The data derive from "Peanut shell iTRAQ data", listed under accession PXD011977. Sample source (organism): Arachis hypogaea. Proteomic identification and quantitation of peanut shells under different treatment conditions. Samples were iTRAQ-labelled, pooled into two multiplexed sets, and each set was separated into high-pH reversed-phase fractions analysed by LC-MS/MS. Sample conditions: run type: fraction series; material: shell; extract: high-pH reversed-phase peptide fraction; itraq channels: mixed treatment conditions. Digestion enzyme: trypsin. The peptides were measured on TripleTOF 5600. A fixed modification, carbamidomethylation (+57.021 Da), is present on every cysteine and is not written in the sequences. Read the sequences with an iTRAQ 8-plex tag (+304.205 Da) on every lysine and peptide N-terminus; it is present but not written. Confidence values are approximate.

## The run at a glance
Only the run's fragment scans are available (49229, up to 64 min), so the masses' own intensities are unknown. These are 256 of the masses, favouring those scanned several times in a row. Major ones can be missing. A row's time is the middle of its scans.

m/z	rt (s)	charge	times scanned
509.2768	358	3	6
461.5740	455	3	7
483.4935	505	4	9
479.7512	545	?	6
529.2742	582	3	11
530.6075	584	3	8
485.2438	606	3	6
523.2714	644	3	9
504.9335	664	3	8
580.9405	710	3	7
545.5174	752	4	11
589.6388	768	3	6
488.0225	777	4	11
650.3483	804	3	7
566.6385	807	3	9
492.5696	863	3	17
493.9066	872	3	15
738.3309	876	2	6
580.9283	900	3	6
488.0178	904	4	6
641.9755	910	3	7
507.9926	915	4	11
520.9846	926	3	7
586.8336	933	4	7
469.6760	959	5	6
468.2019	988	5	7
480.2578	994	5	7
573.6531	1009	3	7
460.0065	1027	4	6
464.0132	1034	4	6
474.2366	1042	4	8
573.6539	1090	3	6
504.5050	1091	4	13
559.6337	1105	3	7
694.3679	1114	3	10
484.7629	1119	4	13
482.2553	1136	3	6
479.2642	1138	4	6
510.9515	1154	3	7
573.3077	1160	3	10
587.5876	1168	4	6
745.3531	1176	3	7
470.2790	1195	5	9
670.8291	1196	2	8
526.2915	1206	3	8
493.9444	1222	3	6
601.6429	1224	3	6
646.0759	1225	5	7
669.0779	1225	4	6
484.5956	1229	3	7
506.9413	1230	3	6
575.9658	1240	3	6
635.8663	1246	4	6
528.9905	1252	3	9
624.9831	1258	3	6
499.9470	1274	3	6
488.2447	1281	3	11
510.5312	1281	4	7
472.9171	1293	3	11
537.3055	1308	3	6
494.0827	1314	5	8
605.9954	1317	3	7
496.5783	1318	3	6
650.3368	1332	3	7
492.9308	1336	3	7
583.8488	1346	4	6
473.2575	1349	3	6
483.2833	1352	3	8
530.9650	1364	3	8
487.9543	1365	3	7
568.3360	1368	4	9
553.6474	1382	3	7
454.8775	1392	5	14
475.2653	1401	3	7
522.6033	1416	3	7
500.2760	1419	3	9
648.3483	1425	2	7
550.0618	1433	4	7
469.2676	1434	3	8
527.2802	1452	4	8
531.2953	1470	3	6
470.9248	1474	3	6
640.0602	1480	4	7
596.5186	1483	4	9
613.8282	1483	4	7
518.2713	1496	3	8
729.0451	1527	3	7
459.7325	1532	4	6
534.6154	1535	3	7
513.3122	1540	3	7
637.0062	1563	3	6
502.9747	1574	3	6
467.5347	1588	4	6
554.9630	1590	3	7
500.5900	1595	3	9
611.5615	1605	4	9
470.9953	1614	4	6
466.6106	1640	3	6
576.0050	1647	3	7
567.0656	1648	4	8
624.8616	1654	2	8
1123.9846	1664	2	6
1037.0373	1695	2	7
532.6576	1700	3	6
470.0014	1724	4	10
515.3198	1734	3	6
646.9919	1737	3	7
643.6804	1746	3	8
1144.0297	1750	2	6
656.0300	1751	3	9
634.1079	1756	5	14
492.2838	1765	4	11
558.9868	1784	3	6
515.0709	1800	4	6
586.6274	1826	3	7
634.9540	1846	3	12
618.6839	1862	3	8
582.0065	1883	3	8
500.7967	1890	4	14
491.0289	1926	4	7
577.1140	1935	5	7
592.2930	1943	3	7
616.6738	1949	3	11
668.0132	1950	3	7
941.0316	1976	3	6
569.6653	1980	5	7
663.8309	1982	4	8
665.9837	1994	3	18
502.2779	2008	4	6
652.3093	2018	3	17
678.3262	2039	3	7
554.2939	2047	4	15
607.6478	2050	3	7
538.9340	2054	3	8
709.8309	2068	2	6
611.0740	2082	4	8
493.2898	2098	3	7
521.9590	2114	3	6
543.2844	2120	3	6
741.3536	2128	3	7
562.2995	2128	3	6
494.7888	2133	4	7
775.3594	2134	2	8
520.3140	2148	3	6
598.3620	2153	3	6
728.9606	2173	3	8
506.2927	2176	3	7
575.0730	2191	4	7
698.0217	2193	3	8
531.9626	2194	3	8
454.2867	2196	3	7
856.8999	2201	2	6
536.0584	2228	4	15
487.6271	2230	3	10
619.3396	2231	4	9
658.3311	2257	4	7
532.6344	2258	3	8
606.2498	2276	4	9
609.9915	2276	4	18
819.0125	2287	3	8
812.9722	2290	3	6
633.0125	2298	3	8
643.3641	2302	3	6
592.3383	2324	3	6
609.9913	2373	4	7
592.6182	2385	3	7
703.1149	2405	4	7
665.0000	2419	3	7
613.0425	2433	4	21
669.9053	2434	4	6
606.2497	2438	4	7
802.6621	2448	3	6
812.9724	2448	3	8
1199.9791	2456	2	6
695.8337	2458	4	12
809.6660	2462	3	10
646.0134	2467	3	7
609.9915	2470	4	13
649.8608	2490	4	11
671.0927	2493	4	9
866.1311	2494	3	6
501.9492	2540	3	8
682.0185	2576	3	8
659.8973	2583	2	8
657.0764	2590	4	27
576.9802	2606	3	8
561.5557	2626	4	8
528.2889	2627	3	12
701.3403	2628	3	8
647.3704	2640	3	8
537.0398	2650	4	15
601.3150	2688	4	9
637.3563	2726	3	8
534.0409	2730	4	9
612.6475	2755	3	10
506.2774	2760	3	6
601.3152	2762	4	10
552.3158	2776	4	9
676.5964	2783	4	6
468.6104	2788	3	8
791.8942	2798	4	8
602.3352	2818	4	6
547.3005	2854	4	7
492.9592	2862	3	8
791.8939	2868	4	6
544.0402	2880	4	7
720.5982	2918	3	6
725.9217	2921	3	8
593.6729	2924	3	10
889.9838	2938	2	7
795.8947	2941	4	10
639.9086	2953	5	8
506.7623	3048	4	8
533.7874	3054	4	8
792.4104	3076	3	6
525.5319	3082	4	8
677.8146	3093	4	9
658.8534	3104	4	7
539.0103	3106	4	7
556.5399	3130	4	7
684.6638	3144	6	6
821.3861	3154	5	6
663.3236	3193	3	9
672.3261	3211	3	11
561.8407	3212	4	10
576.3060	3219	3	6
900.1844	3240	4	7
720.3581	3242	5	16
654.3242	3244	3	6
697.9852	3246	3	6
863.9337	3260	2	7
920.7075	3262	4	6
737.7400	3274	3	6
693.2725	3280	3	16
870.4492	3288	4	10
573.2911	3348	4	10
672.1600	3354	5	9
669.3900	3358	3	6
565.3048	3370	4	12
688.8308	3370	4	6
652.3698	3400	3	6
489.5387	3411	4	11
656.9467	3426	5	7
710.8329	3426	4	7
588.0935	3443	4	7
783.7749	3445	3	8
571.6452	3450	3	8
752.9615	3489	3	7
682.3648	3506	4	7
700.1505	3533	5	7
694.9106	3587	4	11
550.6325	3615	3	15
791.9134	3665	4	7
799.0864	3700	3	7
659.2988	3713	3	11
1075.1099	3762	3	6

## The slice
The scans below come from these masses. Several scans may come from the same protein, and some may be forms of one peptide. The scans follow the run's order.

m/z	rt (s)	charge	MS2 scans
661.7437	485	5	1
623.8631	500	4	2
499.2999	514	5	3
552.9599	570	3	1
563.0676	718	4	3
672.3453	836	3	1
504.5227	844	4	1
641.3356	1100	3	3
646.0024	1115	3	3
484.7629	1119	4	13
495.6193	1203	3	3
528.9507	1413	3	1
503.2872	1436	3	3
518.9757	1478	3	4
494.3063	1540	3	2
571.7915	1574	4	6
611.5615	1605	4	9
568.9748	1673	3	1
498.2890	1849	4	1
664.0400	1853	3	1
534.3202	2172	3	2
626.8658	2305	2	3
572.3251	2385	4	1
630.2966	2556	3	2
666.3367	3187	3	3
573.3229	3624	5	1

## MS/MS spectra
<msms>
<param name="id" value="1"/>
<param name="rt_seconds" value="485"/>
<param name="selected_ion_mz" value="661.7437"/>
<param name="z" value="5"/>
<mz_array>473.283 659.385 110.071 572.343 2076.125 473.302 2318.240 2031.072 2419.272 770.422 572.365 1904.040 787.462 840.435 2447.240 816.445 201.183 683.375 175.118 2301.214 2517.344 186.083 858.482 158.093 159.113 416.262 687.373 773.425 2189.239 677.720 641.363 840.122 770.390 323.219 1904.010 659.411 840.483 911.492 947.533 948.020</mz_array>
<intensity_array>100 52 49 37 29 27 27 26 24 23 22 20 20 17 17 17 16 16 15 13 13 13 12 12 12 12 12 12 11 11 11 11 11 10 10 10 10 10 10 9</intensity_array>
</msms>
Best candidate: RQNHTYRPNRPLTHIEEAQSVGQLR [0.90]
Source protein: ubiquitinyl hydrolase 1 (Ahy_A07g031608, A0A445C4I0)
Annotation: Imm-H = 110.071; y1-17 = 158.093; y1 = 175.118; y3 = 416.262; y4 = 473.283; y5 = 572.343; y6-18 = 641.363; y6 = 659.385; y7-17 = 770.422; b16^3+ = 773.425; y7 = 787.462; b17^3+ = 816.445; b18^3+ = 840.122; b4 = 840.483; y8 = 858.482; b14 = 2076.125; b15 = 2189.239; b16-17 = 2301.214; b16 = 2318.240; b17 = 2447.240

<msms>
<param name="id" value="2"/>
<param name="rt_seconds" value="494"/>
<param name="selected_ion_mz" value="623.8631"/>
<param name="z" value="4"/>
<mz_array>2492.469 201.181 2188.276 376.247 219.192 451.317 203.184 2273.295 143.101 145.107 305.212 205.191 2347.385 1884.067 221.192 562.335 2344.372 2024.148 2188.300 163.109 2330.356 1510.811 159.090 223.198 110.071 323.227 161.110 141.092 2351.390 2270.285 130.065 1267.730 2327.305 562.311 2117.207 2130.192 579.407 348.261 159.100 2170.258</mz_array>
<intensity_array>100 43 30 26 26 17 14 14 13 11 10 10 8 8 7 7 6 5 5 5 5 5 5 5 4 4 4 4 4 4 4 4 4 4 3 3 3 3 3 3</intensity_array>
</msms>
Best candidate: AWSGKEENVKK [0.99]
Source protein: Fructose-bisphosphate aldolase (Ahy_A07g032979, T2B9M0)
Annotation: Imm-W = 159.090; whole tag = 305.212; a1 = 348.261; b1 = 376.247; y1 = 451.317; b2 = 562.335; b6 = 1267.730; b8 = 1510.811; b10-18 = 2024.148; y10 = 2117.207; p = 2492.469

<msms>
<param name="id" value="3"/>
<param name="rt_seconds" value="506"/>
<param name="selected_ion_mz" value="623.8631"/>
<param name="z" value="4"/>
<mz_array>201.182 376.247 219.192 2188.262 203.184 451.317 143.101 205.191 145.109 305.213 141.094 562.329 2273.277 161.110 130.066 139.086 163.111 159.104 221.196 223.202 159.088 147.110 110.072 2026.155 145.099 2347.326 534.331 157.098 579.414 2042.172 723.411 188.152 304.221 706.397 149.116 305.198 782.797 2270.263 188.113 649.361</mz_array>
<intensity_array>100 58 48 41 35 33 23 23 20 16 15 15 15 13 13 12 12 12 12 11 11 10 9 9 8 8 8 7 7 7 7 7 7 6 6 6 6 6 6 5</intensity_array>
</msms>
The same precursor as scan 2 and at about the same time. Recurring here: scan 2's b1, b2 and y1.
Best candidate: AWSGKEENVKK [0.99]
Source protein: Fructose-bisphosphate aldolase (Ahy_A07g032979, T2B9M0)
Annotation: whole tag = 305.213; b1 = 376.247; y1 = 451.317; a2 = 534.331; b2 = 562.329; b3 = 649.361; b10 = 2042.172

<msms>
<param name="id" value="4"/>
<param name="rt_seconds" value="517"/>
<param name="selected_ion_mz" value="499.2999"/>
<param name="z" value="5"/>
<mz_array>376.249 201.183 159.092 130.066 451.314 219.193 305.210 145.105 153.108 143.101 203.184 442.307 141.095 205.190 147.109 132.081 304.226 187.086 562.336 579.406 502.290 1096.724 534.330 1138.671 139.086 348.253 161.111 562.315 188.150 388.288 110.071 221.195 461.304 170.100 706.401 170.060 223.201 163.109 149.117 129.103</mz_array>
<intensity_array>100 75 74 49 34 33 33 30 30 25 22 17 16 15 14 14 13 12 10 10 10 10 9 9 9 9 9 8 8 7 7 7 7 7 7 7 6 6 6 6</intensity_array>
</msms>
The same neutral mass as scan 2, in a different charge state and at about the same time. Recurring here: that scan's b1, b2 and y1.
Best candidate: AWSGKEENVKK [0.99]
Source protein: Fructose-bisphosphate aldolase (Ahy_A07g032979, T2B9M0)
Annotation: Imm-W = 159.092; whole tag = 305.210; a1 = 348.253; b1 = 376.249; y2^2+ = 442.307; y1 = 451.314; a2 = 534.330; b2 = 562.336; internal SGKE = 706.401; y4 = 1096.724; b5 = 1138.671

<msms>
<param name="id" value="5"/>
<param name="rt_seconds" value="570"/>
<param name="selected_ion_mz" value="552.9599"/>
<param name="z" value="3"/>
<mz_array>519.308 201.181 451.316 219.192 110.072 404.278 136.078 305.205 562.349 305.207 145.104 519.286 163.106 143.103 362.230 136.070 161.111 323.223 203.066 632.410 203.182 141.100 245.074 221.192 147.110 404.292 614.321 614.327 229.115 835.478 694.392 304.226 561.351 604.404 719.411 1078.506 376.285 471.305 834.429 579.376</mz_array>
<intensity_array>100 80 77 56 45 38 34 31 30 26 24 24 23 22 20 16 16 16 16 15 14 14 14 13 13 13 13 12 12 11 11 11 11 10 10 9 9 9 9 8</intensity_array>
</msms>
Best candidate: VDISDEN(+0.98)QK [0.95]
Source protein: Elongation factor 1-gamma (Ahy_B08g089274, A0A444XX41)
Annotation: whole tag = 305.207; a1 = 376.285; b1 = 404.278; y1 = 451.316; b2 = 519.308; y2-17 = 562.349; y2 = 579.376; a3 = 604.404; b3 = 632.410; y3 = 694.392; b4 = 719.411; b5 = 834.429; b7 = 1078.506

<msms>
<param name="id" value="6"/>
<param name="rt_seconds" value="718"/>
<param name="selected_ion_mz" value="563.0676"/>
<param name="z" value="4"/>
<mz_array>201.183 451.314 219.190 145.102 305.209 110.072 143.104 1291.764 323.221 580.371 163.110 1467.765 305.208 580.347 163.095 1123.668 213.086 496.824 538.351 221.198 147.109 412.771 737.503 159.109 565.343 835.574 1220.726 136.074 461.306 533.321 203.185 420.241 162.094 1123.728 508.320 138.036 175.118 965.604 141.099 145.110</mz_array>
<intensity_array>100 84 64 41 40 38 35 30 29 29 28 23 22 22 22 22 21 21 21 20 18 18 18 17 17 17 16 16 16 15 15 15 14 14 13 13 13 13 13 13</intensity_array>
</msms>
Best candidate: SKPAVEAFASNSK as its M+1 isotope [0.60]; SKPAVEAFASN(+0.98)SK [0.25]
The extra dalton could be deamidation or an isotope peak.
Source protein: Peroxidase (Ahy_B05g079661, A0A444ZAI4)
Annotation for the leading candidate: whole tag = 305.209; b2^2+ = 412.771; y1 = 451.314; b3^2+ = 461.306; b4^2+ = 496.824; y2 = 538.351; b6 = 1220.726; b7 = 1291.764

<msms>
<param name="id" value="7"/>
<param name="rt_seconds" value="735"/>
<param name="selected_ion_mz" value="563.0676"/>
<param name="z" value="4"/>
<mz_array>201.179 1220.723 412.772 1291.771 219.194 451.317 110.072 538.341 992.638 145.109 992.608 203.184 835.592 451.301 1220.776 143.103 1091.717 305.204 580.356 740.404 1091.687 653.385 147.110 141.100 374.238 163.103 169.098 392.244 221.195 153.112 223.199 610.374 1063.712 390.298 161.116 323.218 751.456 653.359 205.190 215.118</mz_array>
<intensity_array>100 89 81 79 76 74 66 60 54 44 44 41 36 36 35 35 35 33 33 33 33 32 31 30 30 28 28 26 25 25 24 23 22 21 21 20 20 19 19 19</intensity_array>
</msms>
Best candidate: SKPAVEAFASN(+0.98)SK [0.98]
Source protein: Peroxidase (Ahy_B05g079661, A0A444ZAI4)
Annotation: b1 = 392.244; b2^2+ = 412.772; y1 = 451.317; y2 = 538.341; y3 = 653.385; y4 = 740.404; b4 = 992.638; a5 = 1063.712; b5 = 1091.717; b6 = 1220.723; b7 = 1291.771

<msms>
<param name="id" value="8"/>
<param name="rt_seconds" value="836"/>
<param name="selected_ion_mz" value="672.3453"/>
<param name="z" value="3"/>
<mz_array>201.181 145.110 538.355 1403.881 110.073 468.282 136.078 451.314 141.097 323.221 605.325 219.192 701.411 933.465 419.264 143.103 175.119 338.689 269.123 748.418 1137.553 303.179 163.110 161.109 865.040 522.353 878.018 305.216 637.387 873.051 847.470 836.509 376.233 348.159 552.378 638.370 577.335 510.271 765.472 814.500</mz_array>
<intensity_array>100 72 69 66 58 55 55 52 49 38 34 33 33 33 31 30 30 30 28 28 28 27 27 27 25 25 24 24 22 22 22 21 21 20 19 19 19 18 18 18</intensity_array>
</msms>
Best candidate: YHAEQFGLQDAK [0.99]
Source protein: ubiquitinyl hydrolase 1 (Ahy_A07g031608, A0A445C4I0)
Annotation: Imm-H = 110.073; Imm-Y = 136.078; b2^2+ = 303.179; whole tag = 305.216; b3^2+ = 338.689; y1 = 451.314; b1 = 468.282; y2 = 522.353; a2 = 577.335; b2 = 605.325; y3 = 637.387; y4-17 = 748.418; b5 = 933.465; b7 = 1137.553

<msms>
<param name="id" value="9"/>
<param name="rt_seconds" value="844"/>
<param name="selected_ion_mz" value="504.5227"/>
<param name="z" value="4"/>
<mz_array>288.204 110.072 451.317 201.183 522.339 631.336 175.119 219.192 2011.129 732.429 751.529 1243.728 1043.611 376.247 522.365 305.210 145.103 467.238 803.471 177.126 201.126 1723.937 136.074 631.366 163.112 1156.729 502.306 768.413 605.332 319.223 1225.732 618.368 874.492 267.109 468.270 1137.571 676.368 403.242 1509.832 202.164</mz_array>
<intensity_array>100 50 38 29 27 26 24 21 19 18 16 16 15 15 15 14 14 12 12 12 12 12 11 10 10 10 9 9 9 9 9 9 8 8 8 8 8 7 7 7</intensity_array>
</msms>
Same neutral mass as scan 8, in a different charge state and at about the same time. The peaks in common include scan 8's b1, b2, b7 and y1.
Best candidate: YHAEQFGLQDAK [0.99]
Source protein: ubiquitinyl hydrolase 1 (Ahy_A07g031608, A0A445C4I0)
Annotation: Imm-H = 110.072; Imm-Y = 136.074; whole tag = 305.210; y1 = 451.317; b5^2+ = 467.238; b1 = 468.270; b2 = 605.332; b3 = 676.368; b7 = 1137.571

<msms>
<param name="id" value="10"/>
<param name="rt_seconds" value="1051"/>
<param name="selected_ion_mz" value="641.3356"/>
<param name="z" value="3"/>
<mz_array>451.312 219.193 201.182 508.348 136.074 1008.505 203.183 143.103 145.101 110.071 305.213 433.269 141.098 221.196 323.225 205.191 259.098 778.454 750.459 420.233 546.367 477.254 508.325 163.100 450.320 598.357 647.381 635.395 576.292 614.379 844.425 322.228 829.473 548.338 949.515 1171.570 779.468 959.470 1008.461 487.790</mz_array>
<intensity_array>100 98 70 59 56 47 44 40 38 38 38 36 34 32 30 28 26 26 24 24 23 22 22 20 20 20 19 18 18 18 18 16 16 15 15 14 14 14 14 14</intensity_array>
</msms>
Best candidate: QLTMDDYGSVGK [0.99]
Source protein: ISWI chromatin-remodeling complex ATPase (Ahy_A07g030967, A0A445C2G8)
Annotation: Imm-Y = 136.074; whole tag = 305.213; b1 = 433.269; y1 = 451.312; y2 = 508.348; b2 = 546.367; b3 = 647.381; a4 = 750.459; b4 = 778.454; b4 isotope = 779.468; b6 = 1008.505; b7 = 1171.570

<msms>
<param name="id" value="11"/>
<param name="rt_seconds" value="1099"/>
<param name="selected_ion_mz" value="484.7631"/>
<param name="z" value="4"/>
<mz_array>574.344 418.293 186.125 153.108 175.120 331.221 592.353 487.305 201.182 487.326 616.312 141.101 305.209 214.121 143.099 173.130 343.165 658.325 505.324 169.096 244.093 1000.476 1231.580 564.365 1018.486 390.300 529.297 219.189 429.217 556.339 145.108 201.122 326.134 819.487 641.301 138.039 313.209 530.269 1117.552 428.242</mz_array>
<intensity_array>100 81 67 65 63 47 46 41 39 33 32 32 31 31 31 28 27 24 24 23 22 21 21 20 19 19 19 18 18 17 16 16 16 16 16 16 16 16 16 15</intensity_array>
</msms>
Best candidate: LSSINVENVETN(+0.98)RR [0.90]; LSSINVENVETNRR as its M+1 isotope [0.05]
Source protein: Fructose-bisphosphate aldolase (Ahy_A07g032979, T2B9M0)
Annotation for the leading candidate: internal SI-28 = 173.130; y1 = 175.120; internal NV-28 = 186.125; internal SI = 201.122; internal NV = 214.121; internal EN = 244.093; whole tag = 305.209; y2-18 = 313.209; y2 = 331.221; internal NVE = 343.165; a1 = 390.300; b1 = 418.293; y3-17 = 429.217; b2-18 = 487.326; b2 = 505.324; y4-18 = 529.297; y4-17 = 530.269; a3 = 564.365; b3-18 = 574.344; b3 = 592.353; y10^2+ = 616.312; y5-18 = 658.325; b5 = 819.487; y8-18 = 1000.476; y8 = 1018.486; y9 = 1117.552; y10 = 1231.580

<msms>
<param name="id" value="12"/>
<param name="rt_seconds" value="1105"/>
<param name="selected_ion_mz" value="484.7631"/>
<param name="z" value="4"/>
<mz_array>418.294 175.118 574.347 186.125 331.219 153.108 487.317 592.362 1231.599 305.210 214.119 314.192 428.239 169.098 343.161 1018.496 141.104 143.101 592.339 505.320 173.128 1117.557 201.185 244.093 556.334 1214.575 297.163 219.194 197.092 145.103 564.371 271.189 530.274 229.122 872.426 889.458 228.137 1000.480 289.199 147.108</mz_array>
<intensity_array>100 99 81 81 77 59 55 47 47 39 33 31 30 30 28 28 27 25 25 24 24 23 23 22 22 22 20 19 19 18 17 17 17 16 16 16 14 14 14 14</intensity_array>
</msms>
The same precursor as scan 11 and at about the same time. The peaks in common include that scan's b1, b2, b3, y1, y2, y8, y9 and y10.
Best candidate: LSSINVENVETN(+0.98)RR [0.98]
Source protein: Fructose-bisphosphate aldolase (Ahy_A07g032979, T2B9M0)
Annotation: y1 = 175.118; internal NV-28 = 186.125; internal NV = 214.119; internal IN = 228.137; internal VE = 229.122; internal EN = 244.093; whole tag = 305.210; y2-17 = 314.192; y2 = 331.219; internal NVE = 343.161; b1 = 418.294; y3-18 = 428.239; b2-18 = 487.317; b2 = 505.320; y4-17 = 530.274; a3 = 564.371; b3-18 = 574.347; b3 = 592.362; y7-17 = 872.426; y7 = 889.458; y8-18 = 1000.480; y8 = 1018.496; y9 = 1117.557; y10-17 = 1214.575; y10 = 1231.599

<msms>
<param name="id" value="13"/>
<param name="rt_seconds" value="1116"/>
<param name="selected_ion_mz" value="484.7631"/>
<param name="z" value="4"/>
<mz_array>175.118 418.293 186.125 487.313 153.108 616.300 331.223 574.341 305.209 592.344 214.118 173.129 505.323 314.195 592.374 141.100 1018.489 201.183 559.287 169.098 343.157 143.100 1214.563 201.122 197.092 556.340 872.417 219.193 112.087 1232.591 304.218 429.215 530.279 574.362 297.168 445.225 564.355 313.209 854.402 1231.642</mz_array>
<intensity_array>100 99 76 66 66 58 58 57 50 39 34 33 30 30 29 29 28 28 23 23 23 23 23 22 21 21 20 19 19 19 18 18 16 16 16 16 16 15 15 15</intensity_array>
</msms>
Same precursor as scan 11 and at about the same time. The peaks in common include scan 11's b1, b2, y1, y2, y8 and y10^2+.
Best candidate: LSSINVENVETN(+0.98)RR [0.98]
Source protein: Fructose-bisphosphate aldolase (Ahy_A07g032979, T2B9M0)
Annotation: Imm-R-17 = 112.087; internal SI-28 = 173.129; y1 = 175.118; internal NV-28 = 186.125; internal SI = 201.122; internal NV = 214.118; whole tag = 305.209; y2-18 = 313.209; y2-17 = 314.195; y2 = 331.223; internal NVE = 343.157; b1 = 418.293; y3-17 = 429.215; y7^2+ = 445.225; b2-18 = 487.313; b2 = 505.323; y4-17 = 530.279; y9^2+ = 559.287; a3 = 564.355; b3-18 = 574.341; b3 = 592.374; y10^2+ = 616.300; y7-17 = 872.417; y8 = 1018.489; y10-17 = 1214.563; y10 = 1231.642

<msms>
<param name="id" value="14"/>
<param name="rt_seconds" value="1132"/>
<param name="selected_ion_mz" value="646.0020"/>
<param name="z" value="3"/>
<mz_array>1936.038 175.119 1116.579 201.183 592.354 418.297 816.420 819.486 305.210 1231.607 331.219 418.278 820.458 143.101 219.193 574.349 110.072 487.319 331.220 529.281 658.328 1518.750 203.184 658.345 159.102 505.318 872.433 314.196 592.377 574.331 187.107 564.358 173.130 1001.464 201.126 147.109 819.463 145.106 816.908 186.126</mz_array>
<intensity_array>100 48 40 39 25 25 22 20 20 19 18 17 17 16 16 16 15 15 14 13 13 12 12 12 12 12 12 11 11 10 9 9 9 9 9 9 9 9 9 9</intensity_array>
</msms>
Same neutral mass as scan 11, at another charge. The peaks in common include that scan's b1, b3, b5, y1, y2 and y10.
Best candidate: LSSINVENVETN(+0.98)RR [0.55]; LSSINVEN(+0.98)VETNRR [0.35]
Positional isomers that this scan does not fully resolve.
Source protein: Fructose-bisphosphate aldolase (Ahy_A07g032979, T2B9M0)
Annotation for the leading candidate: y1 = 175.119; whole tag = 305.210; y2-17 = 314.196; y2 = 331.220; b1 = 418.297; b2-18 = 487.319; y4-18 = 529.281; b3-18 = 574.349; b3 = 592.354; y5-18 = 658.328; b5 = 819.486; y8-17 = 1001.464; y10 = 1231.607; y13 = 1518.750; p = 1936.038

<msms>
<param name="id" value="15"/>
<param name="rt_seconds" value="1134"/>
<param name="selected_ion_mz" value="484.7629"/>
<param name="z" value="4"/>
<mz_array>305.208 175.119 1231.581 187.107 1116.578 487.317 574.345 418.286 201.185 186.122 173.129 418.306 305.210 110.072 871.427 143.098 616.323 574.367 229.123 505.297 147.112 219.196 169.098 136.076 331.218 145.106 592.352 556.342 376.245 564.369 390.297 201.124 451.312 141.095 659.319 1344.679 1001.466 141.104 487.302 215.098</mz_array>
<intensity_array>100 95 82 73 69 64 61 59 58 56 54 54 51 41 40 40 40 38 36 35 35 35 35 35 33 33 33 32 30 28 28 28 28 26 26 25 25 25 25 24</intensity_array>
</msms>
Best candidate: LSSINVENVETNRR as its M+1 isotope [0.30]; LSSINVENVETN(+0.98)RR [0.20]; LSSIN(+0.98)VENVETNRR [0.05]; LSSINVEN(+0.98)VETNRR [0.05]
Source protein: Fructose-bisphosphate aldolase (Ahy_A07g032979, T2B9M0), if the peptide is right
Annotation for the leading candidate: y1 = 175.119; whole tag = 305.210; y2 = 331.218; a1 = 390.297; b1 = 418.306; b2-18 = 487.317; a3 = 564.369; b3-18 = 574.345; b3 = 592.352; y7-17 = 871.427; y9 = 1116.578

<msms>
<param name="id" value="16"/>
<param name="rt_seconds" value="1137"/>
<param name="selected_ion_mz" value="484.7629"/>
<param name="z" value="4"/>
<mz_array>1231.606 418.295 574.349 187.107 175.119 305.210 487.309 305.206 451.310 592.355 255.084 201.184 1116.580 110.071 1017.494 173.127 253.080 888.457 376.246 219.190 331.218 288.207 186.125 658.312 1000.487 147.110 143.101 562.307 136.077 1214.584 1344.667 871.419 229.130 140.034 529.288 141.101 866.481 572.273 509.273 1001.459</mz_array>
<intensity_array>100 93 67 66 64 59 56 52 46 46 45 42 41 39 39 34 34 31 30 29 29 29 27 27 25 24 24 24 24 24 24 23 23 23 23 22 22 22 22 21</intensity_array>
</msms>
Best candidate: LSSINVENVETNRR as its M+1 isotope [0.80]; LSSIN(+0.98)VENVETNRR [0.05]
The extra dalton could be deamidation or an isotope peak.
Source protein: Fructose-bisphosphate aldolase (Ahy_A07g032979, T2B9M0)
Annotation for the leading candidate: y1 = 175.119; whole tag = 305.210; y2 = 331.218; b1 = 418.295; b2-18 = 487.309; y4-17 = 529.288; b3-18 = 574.349; b3 = 592.355; y5-17 = 658.312; y7-17 = 871.419; y7 = 888.457; y8-17 = 1000.487; y8 = 1017.494; y9 = 1116.580

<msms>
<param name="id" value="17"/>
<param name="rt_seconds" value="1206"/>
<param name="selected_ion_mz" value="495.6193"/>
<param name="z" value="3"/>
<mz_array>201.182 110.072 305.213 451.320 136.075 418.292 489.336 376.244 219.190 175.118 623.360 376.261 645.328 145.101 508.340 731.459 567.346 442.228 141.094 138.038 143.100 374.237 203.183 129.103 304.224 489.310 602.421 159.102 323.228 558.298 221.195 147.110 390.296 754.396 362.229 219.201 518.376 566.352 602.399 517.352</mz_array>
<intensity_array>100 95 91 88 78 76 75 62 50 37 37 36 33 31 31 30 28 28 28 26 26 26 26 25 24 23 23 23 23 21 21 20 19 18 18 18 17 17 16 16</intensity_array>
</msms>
Best candidate: ALLEMN(+0.98)GK [0.98]
Source protein: Polyadenylate-binding protein (Ahy_B10g103251, A0A444X3D0)
Annotation: whole tag = 305.213; b1 = 376.244; y5^2+ = 442.228; y1 = 451.320; b2 = 489.336; y2 = 508.340; b3 = 602.421; y3 = 623.360; b4 = 731.459; y4 = 754.396

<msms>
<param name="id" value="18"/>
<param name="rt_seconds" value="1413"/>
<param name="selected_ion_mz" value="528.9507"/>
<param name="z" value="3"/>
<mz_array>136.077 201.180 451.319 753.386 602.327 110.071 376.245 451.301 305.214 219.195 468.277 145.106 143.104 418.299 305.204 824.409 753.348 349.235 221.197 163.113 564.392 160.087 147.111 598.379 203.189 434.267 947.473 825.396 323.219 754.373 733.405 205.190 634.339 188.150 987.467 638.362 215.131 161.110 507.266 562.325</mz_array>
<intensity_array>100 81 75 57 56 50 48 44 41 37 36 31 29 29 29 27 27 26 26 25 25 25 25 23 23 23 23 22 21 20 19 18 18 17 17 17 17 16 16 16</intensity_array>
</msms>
Best candidate: AFDN(+0.98)AYFK [0.98]
Source protein: Peroxidase (Ahy_B05g079661, A0A444ZAI4)
Annotation: Imm-Y = 136.077; whole tag = 305.214; b1 = 376.245; y1 = 451.319; y2 = 598.379; b3 = 638.362; b4 = 753.386; b5 = 824.409; b6 = 987.467

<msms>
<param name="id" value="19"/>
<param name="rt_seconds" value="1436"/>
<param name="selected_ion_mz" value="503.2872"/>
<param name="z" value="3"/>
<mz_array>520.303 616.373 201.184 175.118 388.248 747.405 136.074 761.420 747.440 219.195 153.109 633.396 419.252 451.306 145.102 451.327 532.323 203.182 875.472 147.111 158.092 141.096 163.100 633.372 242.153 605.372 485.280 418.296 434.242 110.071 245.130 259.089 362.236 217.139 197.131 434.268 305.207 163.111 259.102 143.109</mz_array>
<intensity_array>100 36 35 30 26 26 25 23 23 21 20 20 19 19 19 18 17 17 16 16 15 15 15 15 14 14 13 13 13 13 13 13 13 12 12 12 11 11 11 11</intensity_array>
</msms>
Best candidate: TNIQMIGALSR [0.99]
Source protein: Cullin-associated NEDD8-dissociated protein 1 (Ahy_A01g000611, A0A445EL13)
Annotation: y1-17 = 158.092; y1 = 175.118; y2-17 = 245.130; whole tag = 305.207; y5-18 = 485.280; b2 = 520.303; a3 = 605.372; y6 = 616.373; b3 = 633.396; y7 = 747.405; b4 = 761.420; y8 = 875.472

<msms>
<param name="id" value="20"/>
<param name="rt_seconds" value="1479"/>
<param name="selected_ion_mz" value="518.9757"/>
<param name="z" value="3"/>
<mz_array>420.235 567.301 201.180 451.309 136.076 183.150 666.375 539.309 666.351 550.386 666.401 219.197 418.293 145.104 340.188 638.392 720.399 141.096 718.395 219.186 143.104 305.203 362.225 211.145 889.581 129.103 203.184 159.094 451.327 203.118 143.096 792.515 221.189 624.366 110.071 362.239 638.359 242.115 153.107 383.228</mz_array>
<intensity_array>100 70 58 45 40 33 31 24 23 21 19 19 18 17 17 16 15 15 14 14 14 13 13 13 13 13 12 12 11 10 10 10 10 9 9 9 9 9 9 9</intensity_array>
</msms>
Best candidate: DFVPIEVK [0.99]
Source protein: Phytanoyl-CoA dioxygenase (Ahy_B04g070811, A0A444ZJ21)
Annotation: internal PIE = 340.188; b1 = 420.235; y1 = 451.327; a2 = 539.309; y2 = 550.386; b2 = 567.301; a3 = 638.392; b3 = 666.375; y4 = 792.515; y5 = 889.581

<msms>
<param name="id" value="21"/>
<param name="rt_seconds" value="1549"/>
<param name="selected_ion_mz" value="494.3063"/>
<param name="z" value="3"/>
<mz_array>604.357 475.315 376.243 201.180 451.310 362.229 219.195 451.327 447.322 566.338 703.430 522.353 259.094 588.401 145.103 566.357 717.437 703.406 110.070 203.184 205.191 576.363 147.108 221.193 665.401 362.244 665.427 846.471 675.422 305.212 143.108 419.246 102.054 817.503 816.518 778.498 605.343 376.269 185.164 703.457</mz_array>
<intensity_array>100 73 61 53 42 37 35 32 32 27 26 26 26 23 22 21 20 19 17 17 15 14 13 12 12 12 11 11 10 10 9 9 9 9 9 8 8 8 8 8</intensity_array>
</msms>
Best candidate: AVLEELAK [0.85]; GLEIEAIK [0.10]
Different peptides fit this precursor.
Source protein: Band 7 domain-containing protein (Ahy_A05g023870, A0A445D4Q6)
Annotation for the leading candidate: Imm-E = 102.054; whole tag = 305.212; b1 = 376.243; a2 = 447.322; y1 = 451.310; b2 = 475.315; y2 = 522.353; b3 = 588.401; b4 = 717.437; b5 = 846.471
Probably co-isolated: GLEVLVDK (3+), giving y2 = 566.338; b3 = 604.357; y3 = 665.401; b4 = 703.430; y4 = 778.498

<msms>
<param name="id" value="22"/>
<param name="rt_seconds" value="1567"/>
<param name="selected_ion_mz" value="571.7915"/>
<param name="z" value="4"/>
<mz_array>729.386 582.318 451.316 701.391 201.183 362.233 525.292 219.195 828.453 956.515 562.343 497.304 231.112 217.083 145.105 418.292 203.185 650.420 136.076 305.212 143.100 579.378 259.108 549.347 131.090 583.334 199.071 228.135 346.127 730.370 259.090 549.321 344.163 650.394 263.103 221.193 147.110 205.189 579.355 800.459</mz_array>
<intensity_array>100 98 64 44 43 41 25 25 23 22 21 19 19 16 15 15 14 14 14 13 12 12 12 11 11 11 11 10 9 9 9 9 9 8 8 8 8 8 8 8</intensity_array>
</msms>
Best candidate: GYGFVQFDSEEAAQK [0.99]
Source protein: Polyadenylate-binding protein (Ahy_B10g103251, A0A444X3D0)
Annotation: Imm-Y = 136.076; internal SE-18 = 199.071; internal SE = 217.083; internal VQ = 228.135; internal EE = 259.090; internal FD = 263.103; whole tag = 305.212; internal SEE = 346.127; b1 = 362.233; y1 = 451.316; a2 = 497.304; b2 = 525.292; y2-17 = 562.343; y2 = 579.378; b3 = 582.318; y3 = 650.420; a4 = 701.391; b4 = 729.386; a5 = 800.459; b5 = 828.453; b6 = 956.515

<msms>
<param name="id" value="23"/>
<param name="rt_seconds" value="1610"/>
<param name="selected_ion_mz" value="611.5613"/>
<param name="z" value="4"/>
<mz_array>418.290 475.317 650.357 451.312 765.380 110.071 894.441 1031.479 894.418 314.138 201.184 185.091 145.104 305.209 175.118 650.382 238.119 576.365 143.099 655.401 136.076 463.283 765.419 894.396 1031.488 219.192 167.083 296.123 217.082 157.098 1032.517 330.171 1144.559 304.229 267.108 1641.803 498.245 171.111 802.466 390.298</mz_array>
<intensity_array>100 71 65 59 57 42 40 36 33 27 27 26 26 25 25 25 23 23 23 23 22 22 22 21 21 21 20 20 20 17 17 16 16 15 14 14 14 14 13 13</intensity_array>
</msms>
Best candidate: IGPTEPSELAIHEN(+0.98)AYGLAR [0.90]
Source protein: Fructose-bisphosphate aldolase (Ahy_A07g032979, T2B9M0)
Annotation: Imm-H = 110.071; Imm-Y = 136.076; internal PS-28 = 157.098; internal PS-18 = 167.083; internal GL = 171.111; y1 = 175.118; internal PS = 185.091; internal SE = 217.082; internal HE = 267.108; internal EPS-18 = 296.123; whole tag = 305.209; internal EPS = 314.138; a1 = 390.298; b1 = 418.290; b2 = 475.317; internal PSELA = 498.245; y6 = 650.357; b4-18 = 655.401; y7 = 765.380; b5 = 802.466; y8 = 894.441; y9 = 1031.488; y10 = 1144.559; y15 = 1641.803

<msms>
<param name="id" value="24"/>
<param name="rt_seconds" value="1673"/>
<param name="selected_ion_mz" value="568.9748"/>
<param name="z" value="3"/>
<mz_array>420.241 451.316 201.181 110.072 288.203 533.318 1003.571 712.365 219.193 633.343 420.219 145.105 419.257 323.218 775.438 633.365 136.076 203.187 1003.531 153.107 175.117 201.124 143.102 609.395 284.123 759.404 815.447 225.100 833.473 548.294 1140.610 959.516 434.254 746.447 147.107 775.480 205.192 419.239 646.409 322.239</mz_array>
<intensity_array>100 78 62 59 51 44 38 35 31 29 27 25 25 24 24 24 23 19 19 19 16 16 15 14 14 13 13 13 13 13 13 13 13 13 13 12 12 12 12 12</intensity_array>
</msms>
Best candidate: NVDISIQEVDLR [0.99]
Source protein: NADPH:adrenodoxin oxidoreductase, mitochondrial (Ahy_A03g014414, A0A445DXL1)
Annotation: y1 = 175.117; y2 = 288.203; b1 = 419.257; b3 = 633.343; b4 = 746.447; y6 = 759.404; b5-18 = 815.447; b5 = 833.473; y8 = 959.516
Probably co-isolated: DILEIDHPEGPFGTK (4+), giving y1 = 451.316; b2 = 533.318; y3 = 609.395; b3 = 646.409; b6 = 1003.571; b7 = 1140.610

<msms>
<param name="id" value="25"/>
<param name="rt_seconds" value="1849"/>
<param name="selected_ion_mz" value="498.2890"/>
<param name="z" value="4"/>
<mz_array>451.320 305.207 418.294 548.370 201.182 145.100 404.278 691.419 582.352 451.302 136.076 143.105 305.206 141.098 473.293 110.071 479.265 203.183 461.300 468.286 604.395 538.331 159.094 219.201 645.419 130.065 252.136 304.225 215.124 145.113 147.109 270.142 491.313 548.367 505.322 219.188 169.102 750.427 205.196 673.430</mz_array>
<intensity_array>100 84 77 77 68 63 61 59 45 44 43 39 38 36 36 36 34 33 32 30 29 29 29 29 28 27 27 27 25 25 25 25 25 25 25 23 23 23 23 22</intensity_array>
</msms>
Best candidate: VSTVTPATISFMK [0.90]
Source protein: Ubiquinone biosynthesis monooxygenase COQ6, mitochondrial (COQ6, A0A444ZKL5)
Annotation: internal TPA-18 = 252.136; internal TPA = 270.142; whole tag = 305.207; b1 = 404.278; y1 = 451.320; b2-18 = 473.293; b2 = 491.313; y2 = 582.352; b4-18 = 673.430; b4 = 691.419; y11^2+ = 750.427

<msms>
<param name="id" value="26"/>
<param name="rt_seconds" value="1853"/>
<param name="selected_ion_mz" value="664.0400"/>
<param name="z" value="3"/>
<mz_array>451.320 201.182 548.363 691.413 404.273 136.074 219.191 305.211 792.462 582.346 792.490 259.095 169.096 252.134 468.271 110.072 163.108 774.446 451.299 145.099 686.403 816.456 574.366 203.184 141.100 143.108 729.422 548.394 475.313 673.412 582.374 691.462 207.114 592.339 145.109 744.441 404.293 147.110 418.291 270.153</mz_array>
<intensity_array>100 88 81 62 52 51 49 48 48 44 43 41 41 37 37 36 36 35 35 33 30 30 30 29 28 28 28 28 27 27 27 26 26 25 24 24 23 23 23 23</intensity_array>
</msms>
Same neutral mass as scan 25, in a different charge state and at about the same time. The peaks in common include that scan's b1, b4, y1 and y2.
Best candidate: VSTVTPATISFMK [0.99]
Source protein: Ubiquinone biosynthesis monooxygenase COQ6, mitochondrial (COQ6, A0A444ZKL5)
Annotation: whole tag = 305.211; b1 = 404.273; y1 = 451.320; b3-18 = 574.366; y2 = 582.346; b3 = 592.339; b4-18 = 673.412; b4 = 691.413; y3 = 729.422; b5-18 = 774.446; b5 = 792.490; y4 = 816.456

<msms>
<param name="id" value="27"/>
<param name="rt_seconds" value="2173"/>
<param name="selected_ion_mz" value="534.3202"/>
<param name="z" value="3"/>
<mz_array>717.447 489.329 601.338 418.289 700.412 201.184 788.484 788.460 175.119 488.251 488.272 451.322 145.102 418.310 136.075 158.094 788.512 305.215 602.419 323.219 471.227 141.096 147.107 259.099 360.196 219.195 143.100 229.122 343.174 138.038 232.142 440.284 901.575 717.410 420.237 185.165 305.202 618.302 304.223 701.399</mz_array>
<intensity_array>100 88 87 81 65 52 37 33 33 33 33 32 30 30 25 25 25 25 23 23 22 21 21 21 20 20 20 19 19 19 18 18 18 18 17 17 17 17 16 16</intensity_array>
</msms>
Best candidate: LALDALVIQQGR [0.99]
Source protein: ISWI chromatin-remodeling complex ATPase (Ahy_A07g030967, A0A445C2G8)
Annotation: y1-17 = 158.094; y1 = 175.119; internal LD = 229.122; y2 = 232.142; whole tag = 305.215; y3-17 = 343.174; y3 = 360.196; b1 = 418.289; y4-17 = 471.227; y4 = 488.251; b2 = 489.329; y5 = 601.338; b3 = 602.419; y6 = 700.412; b4 = 717.447; b5 = 788.484; b6 = 901.575

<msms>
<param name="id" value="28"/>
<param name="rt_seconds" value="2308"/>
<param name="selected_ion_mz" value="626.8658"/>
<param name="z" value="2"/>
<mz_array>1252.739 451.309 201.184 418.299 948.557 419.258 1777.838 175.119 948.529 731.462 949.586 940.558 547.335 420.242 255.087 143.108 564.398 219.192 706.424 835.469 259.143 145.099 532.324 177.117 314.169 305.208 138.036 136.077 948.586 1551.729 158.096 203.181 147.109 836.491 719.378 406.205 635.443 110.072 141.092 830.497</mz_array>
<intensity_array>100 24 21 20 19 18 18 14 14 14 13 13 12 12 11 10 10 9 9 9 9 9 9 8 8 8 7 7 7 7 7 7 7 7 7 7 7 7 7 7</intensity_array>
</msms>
Best candidate: IEALVFTR [0.99]
Source protein: Cullin-associated NEDD8-dissociated protein 1 (Ahy_A01g000611, A0A445EL13)
Annotation: y1-17 = 158.096; y1 = 175.119; y2-17 = 259.143; whole tag = 305.208; internal EAL = 314.169; y3-17 = 406.205; b1 = 418.299; b2 = 547.335; y6 = 706.424; b4 = 731.462; y7 = 835.469; p = 1252.739

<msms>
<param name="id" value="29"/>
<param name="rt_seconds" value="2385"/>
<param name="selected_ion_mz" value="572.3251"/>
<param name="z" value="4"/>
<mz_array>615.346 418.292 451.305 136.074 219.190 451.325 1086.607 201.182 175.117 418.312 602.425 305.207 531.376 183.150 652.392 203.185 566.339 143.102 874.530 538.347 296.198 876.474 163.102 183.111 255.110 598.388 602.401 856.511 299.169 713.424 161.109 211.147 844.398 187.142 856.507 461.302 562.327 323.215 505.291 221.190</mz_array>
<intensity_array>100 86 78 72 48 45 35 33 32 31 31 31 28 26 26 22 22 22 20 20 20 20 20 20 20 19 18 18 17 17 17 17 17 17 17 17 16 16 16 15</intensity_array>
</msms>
Best candidate: LIAGQSVQVPIYDFK [0.99]
Source protein: Uridine kinase (Ahy_B06g084787, A0A444YSR8)
Annotation: Imm-Y = 136.074; whole tag = 305.207; b1 = 418.292; y1 = 451.325; b2 = 531.376; y2 = 598.388; b3 = 602.425; y3 = 713.424; b6-18 = 856.511; b6 = 874.530; y4 = 876.474; y6 = 1086.607

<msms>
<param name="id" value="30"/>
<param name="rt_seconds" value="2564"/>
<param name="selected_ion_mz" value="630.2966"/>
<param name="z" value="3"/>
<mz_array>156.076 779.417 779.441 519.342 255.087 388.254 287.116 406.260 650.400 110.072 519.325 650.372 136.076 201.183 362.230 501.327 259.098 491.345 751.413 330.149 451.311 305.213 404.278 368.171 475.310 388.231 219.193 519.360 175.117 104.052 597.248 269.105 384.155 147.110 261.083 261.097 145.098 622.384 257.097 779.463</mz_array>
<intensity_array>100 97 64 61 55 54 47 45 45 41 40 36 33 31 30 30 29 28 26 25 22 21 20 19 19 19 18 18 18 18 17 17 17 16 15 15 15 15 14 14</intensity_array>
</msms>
Best candidate: TLMEIAGSNAYFMH [0.99]
Source protein: ornithine carbamoyltransferase (Ahy_B06g086135, A0A444YWV9)
Annotation: Imm-M = 104.052; Imm-H = 110.072; Imm-Y = 136.076; y1 = 156.076; internal GSN = 259.098; y2-18 = 269.105; y2 = 287.116; whole tag = 305.213; b1 = 406.260; a2 = 491.345; b2-18 = 501.327; b2 = 519.342; y4 = 597.248; a3 = 622.384; b3 = 650.372; b4 = 779.417

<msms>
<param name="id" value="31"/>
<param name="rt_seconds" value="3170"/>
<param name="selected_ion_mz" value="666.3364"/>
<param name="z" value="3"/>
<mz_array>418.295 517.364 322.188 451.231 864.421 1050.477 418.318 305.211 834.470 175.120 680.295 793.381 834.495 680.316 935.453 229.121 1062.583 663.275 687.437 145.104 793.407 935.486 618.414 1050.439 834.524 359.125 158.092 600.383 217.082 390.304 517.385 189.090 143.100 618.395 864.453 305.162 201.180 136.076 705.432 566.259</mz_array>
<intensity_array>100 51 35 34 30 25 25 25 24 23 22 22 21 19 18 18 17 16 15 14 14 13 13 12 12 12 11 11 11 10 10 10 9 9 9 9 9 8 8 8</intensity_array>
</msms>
Best candidate: IVTSEIDAALNDEFR [0.99]
Source protein: Uridine kinase (Ahy_B06g084787, A0A444YSR8)
Annotation: y1-17 = 158.092; y1 = 175.120; internal TS = 189.090; internal SE = 217.082; internal ID = 229.121; y2-17 = 305.162; whole tag = 305.211; y2 = 322.188; internal NDE = 359.125; a1 = 390.304; b1 = 418.295; y3 = 451.231; b2 = 517.364; y4 = 566.259; b3-18 = 600.383; b3 = 618.414; y5-17 = 663.275; y5 = 680.295; b4-18 = 687.437; b4 = 705.432; y6 = 793.381; b5 = 834.495; y7 = 864.421; y8 = 935.453; y9 = 1050.477; b7 = 1062.583

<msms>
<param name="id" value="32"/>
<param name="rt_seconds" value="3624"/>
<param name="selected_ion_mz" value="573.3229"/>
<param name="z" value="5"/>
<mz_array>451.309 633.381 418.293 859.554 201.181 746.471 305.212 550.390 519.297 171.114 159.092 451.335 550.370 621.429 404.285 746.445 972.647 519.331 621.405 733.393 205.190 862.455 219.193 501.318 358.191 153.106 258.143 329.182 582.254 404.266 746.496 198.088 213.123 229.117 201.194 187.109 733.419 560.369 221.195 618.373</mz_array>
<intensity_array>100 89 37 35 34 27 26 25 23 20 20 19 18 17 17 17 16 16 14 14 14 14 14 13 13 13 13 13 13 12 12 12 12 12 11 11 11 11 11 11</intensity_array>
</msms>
Best candidate: LTNIIIQQLDDAAGDVSGLAVK [0.90]
Source protein: Cullin-associated NEDD8-dissociated protein 1 (Ahy_A01g000611, A0A445EL13)
Annotation: internal GL = 171.114; internal VS = 187.109; internal LD = 229.117; internal SGL = 258.143; whole tag = 305.212; internal TNI = 329.182; b1 = 418.293; y1 = 451.309; b2-18 = 501.318; b2 = 519.331; y2 = 550.390; y3 = 621.429; b3 = 633.381; b4 = 746.471; b5 = 859.554; b6 = 972.647

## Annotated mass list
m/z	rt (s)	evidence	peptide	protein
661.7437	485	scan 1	RQNHTYRPNRPLTHIEEAQSVGQLR	ubiquitinyl hydrolase 1 (A0A445C4I0)
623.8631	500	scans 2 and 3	AWSGKEENVKK	Fructose-bisphosphate aldolase (T2B9M0)
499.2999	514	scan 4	AWSGKEENVKK	Fructose-bisphosphate aldolase (T2B9M0)
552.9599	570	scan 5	VDISDEN(+0.98)QK	Elongation factor 1-gamma (A0A444XX41)
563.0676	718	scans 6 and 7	SKPAVEAFASN(+0.98)SK	Peroxidase (A0A444ZAI4)
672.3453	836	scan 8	YHAEQFGLQDAK	ubiquitinyl hydrolase 1 (A0A445C4I0)
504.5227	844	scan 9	YHAEQFGLQDAK	ubiquitinyl hydrolase 1 (A0A445C4I0)
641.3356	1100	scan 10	QLTMDDYGSVGK	ISWI chromatin-remodeling complex ATPase (A0A445C2G8)
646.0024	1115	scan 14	LSSINVENVETN(+0.98)RR (site uncertain)	Fructose-bisphosphate aldolase (T2B9M0)
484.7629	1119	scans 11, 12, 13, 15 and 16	LSSINVENVETN(+0.98)RR	Fructose-bisphosphate aldolase (T2B9M0)
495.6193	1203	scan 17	ALLEMN(+0.98)GK	Polyadenylate-binding protein (A0A444X3D0)
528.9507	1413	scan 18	AFDN(+0.98)AYFK	Peroxidase (A0A444ZAI4)
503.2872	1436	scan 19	TNIQMIGALSR	Cullin-associated NEDD8-dissociated protein 1 (A0A445EL13)
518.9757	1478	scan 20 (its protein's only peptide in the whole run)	DFVPIEVK	Phytanoyl-CoA dioxygenase (A0A444ZJ21) (rests on one peptide)
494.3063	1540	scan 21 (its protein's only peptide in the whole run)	AVLEELAK	Band 7 domain-containing protein (A0A445D4Q6) (rests on one peptide)
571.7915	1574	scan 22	GYGFVQFDSEEAAQK	Polyadenylate-binding protein (A0A444X3D0)
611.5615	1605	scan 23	IGPTEPSELAIHEN(+0.98)AYGLAR	Fructose-bisphosphate aldolase (T2B9M0)
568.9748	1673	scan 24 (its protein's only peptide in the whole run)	NVDISIQEVDLR	NADPH:adrenodoxin oxidoreductase, mitochondrial (A0A445DXL1) (rests on one peptide)
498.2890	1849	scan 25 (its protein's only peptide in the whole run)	VSTVTPATISFMK	COQ6 (rests on one peptide)
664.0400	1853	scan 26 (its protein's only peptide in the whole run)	VSTVTPATISFMK	COQ6 (rests on one peptide)
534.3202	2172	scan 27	LALDALVIQQGR	ISWI chromatin-remodeling complex ATPase (A0A445C2G8)
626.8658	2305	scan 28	IEALVFTR	Cullin-associated NEDD8-dissociated protein 1 (A0A445EL13)
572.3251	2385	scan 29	LIAGQSVQVPIYDFK	Uridine kinase (A0A444YSR8)
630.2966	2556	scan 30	TLMEIAGSNAYFMH	ornithine carbamoyltransferase (A0A444YWV9)
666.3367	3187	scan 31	IVTSEIDAALNDEFR	Uridine kinase (A0A444YSR8)
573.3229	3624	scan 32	LTNIIIQQLDDAAGDVSGLAVK	Cullin-associated NEDD8-dissociated protein 1 (A0A445EL13)

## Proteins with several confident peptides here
- Scans 1, 8 and 9: 2 peptides of ubiquitinyl hydrolase 1 (Ahy_A07g031608, A0A445C4I0). These scans cover residues 365-376 and 632-656 of its 1173 residues.
- Scans 2, 3, 4, 11, 12, 13, 14, 16 and 23: 3 peptides of Fructose-bisphosphate aldolase (Ahy_A07g032979, T2B9M0). These scans cover residues 40-53, 149-168 and 307-317 of its 358 residues. Scan 15 may belong here too.
- Scans 6, 7 and 18: 2 peptides of Peroxidase (Ahy_B05g079661, A0A444ZAI4). These scans cover residues 253-260 and 281-293 of its 326 residues.
- Scans 10 and 27: 2 peptides of ISWI chromatin-remodeling complex ATPase (Ahy_A07g030967, A0A445C2G8). These scans cover residues 637-648 and 1055-1066 of its 1069 residues.
- Scans 17 and 22: 2 peptides of Polyadenylate-binding protein (Ahy_B10g103251, A0A444X3D0). These scans cover residues 160-174 and 369-376 of its 652 residues.
- Scans 19, 28 and 32: 3 peptides of Cullin-associated NEDD8-dissociated protein 1 (Ahy_A01g000611, A0A445EL13). These scans cover residues 47-68, 228-238 and 486-493 of its 1217 residues.
- Scans 29 and 31: 2 peptides of Uridine kinase (Ahy_B06g084787, A0A444YSR8). These scans cover residues 134-148 and 452-466 of its 483 residues.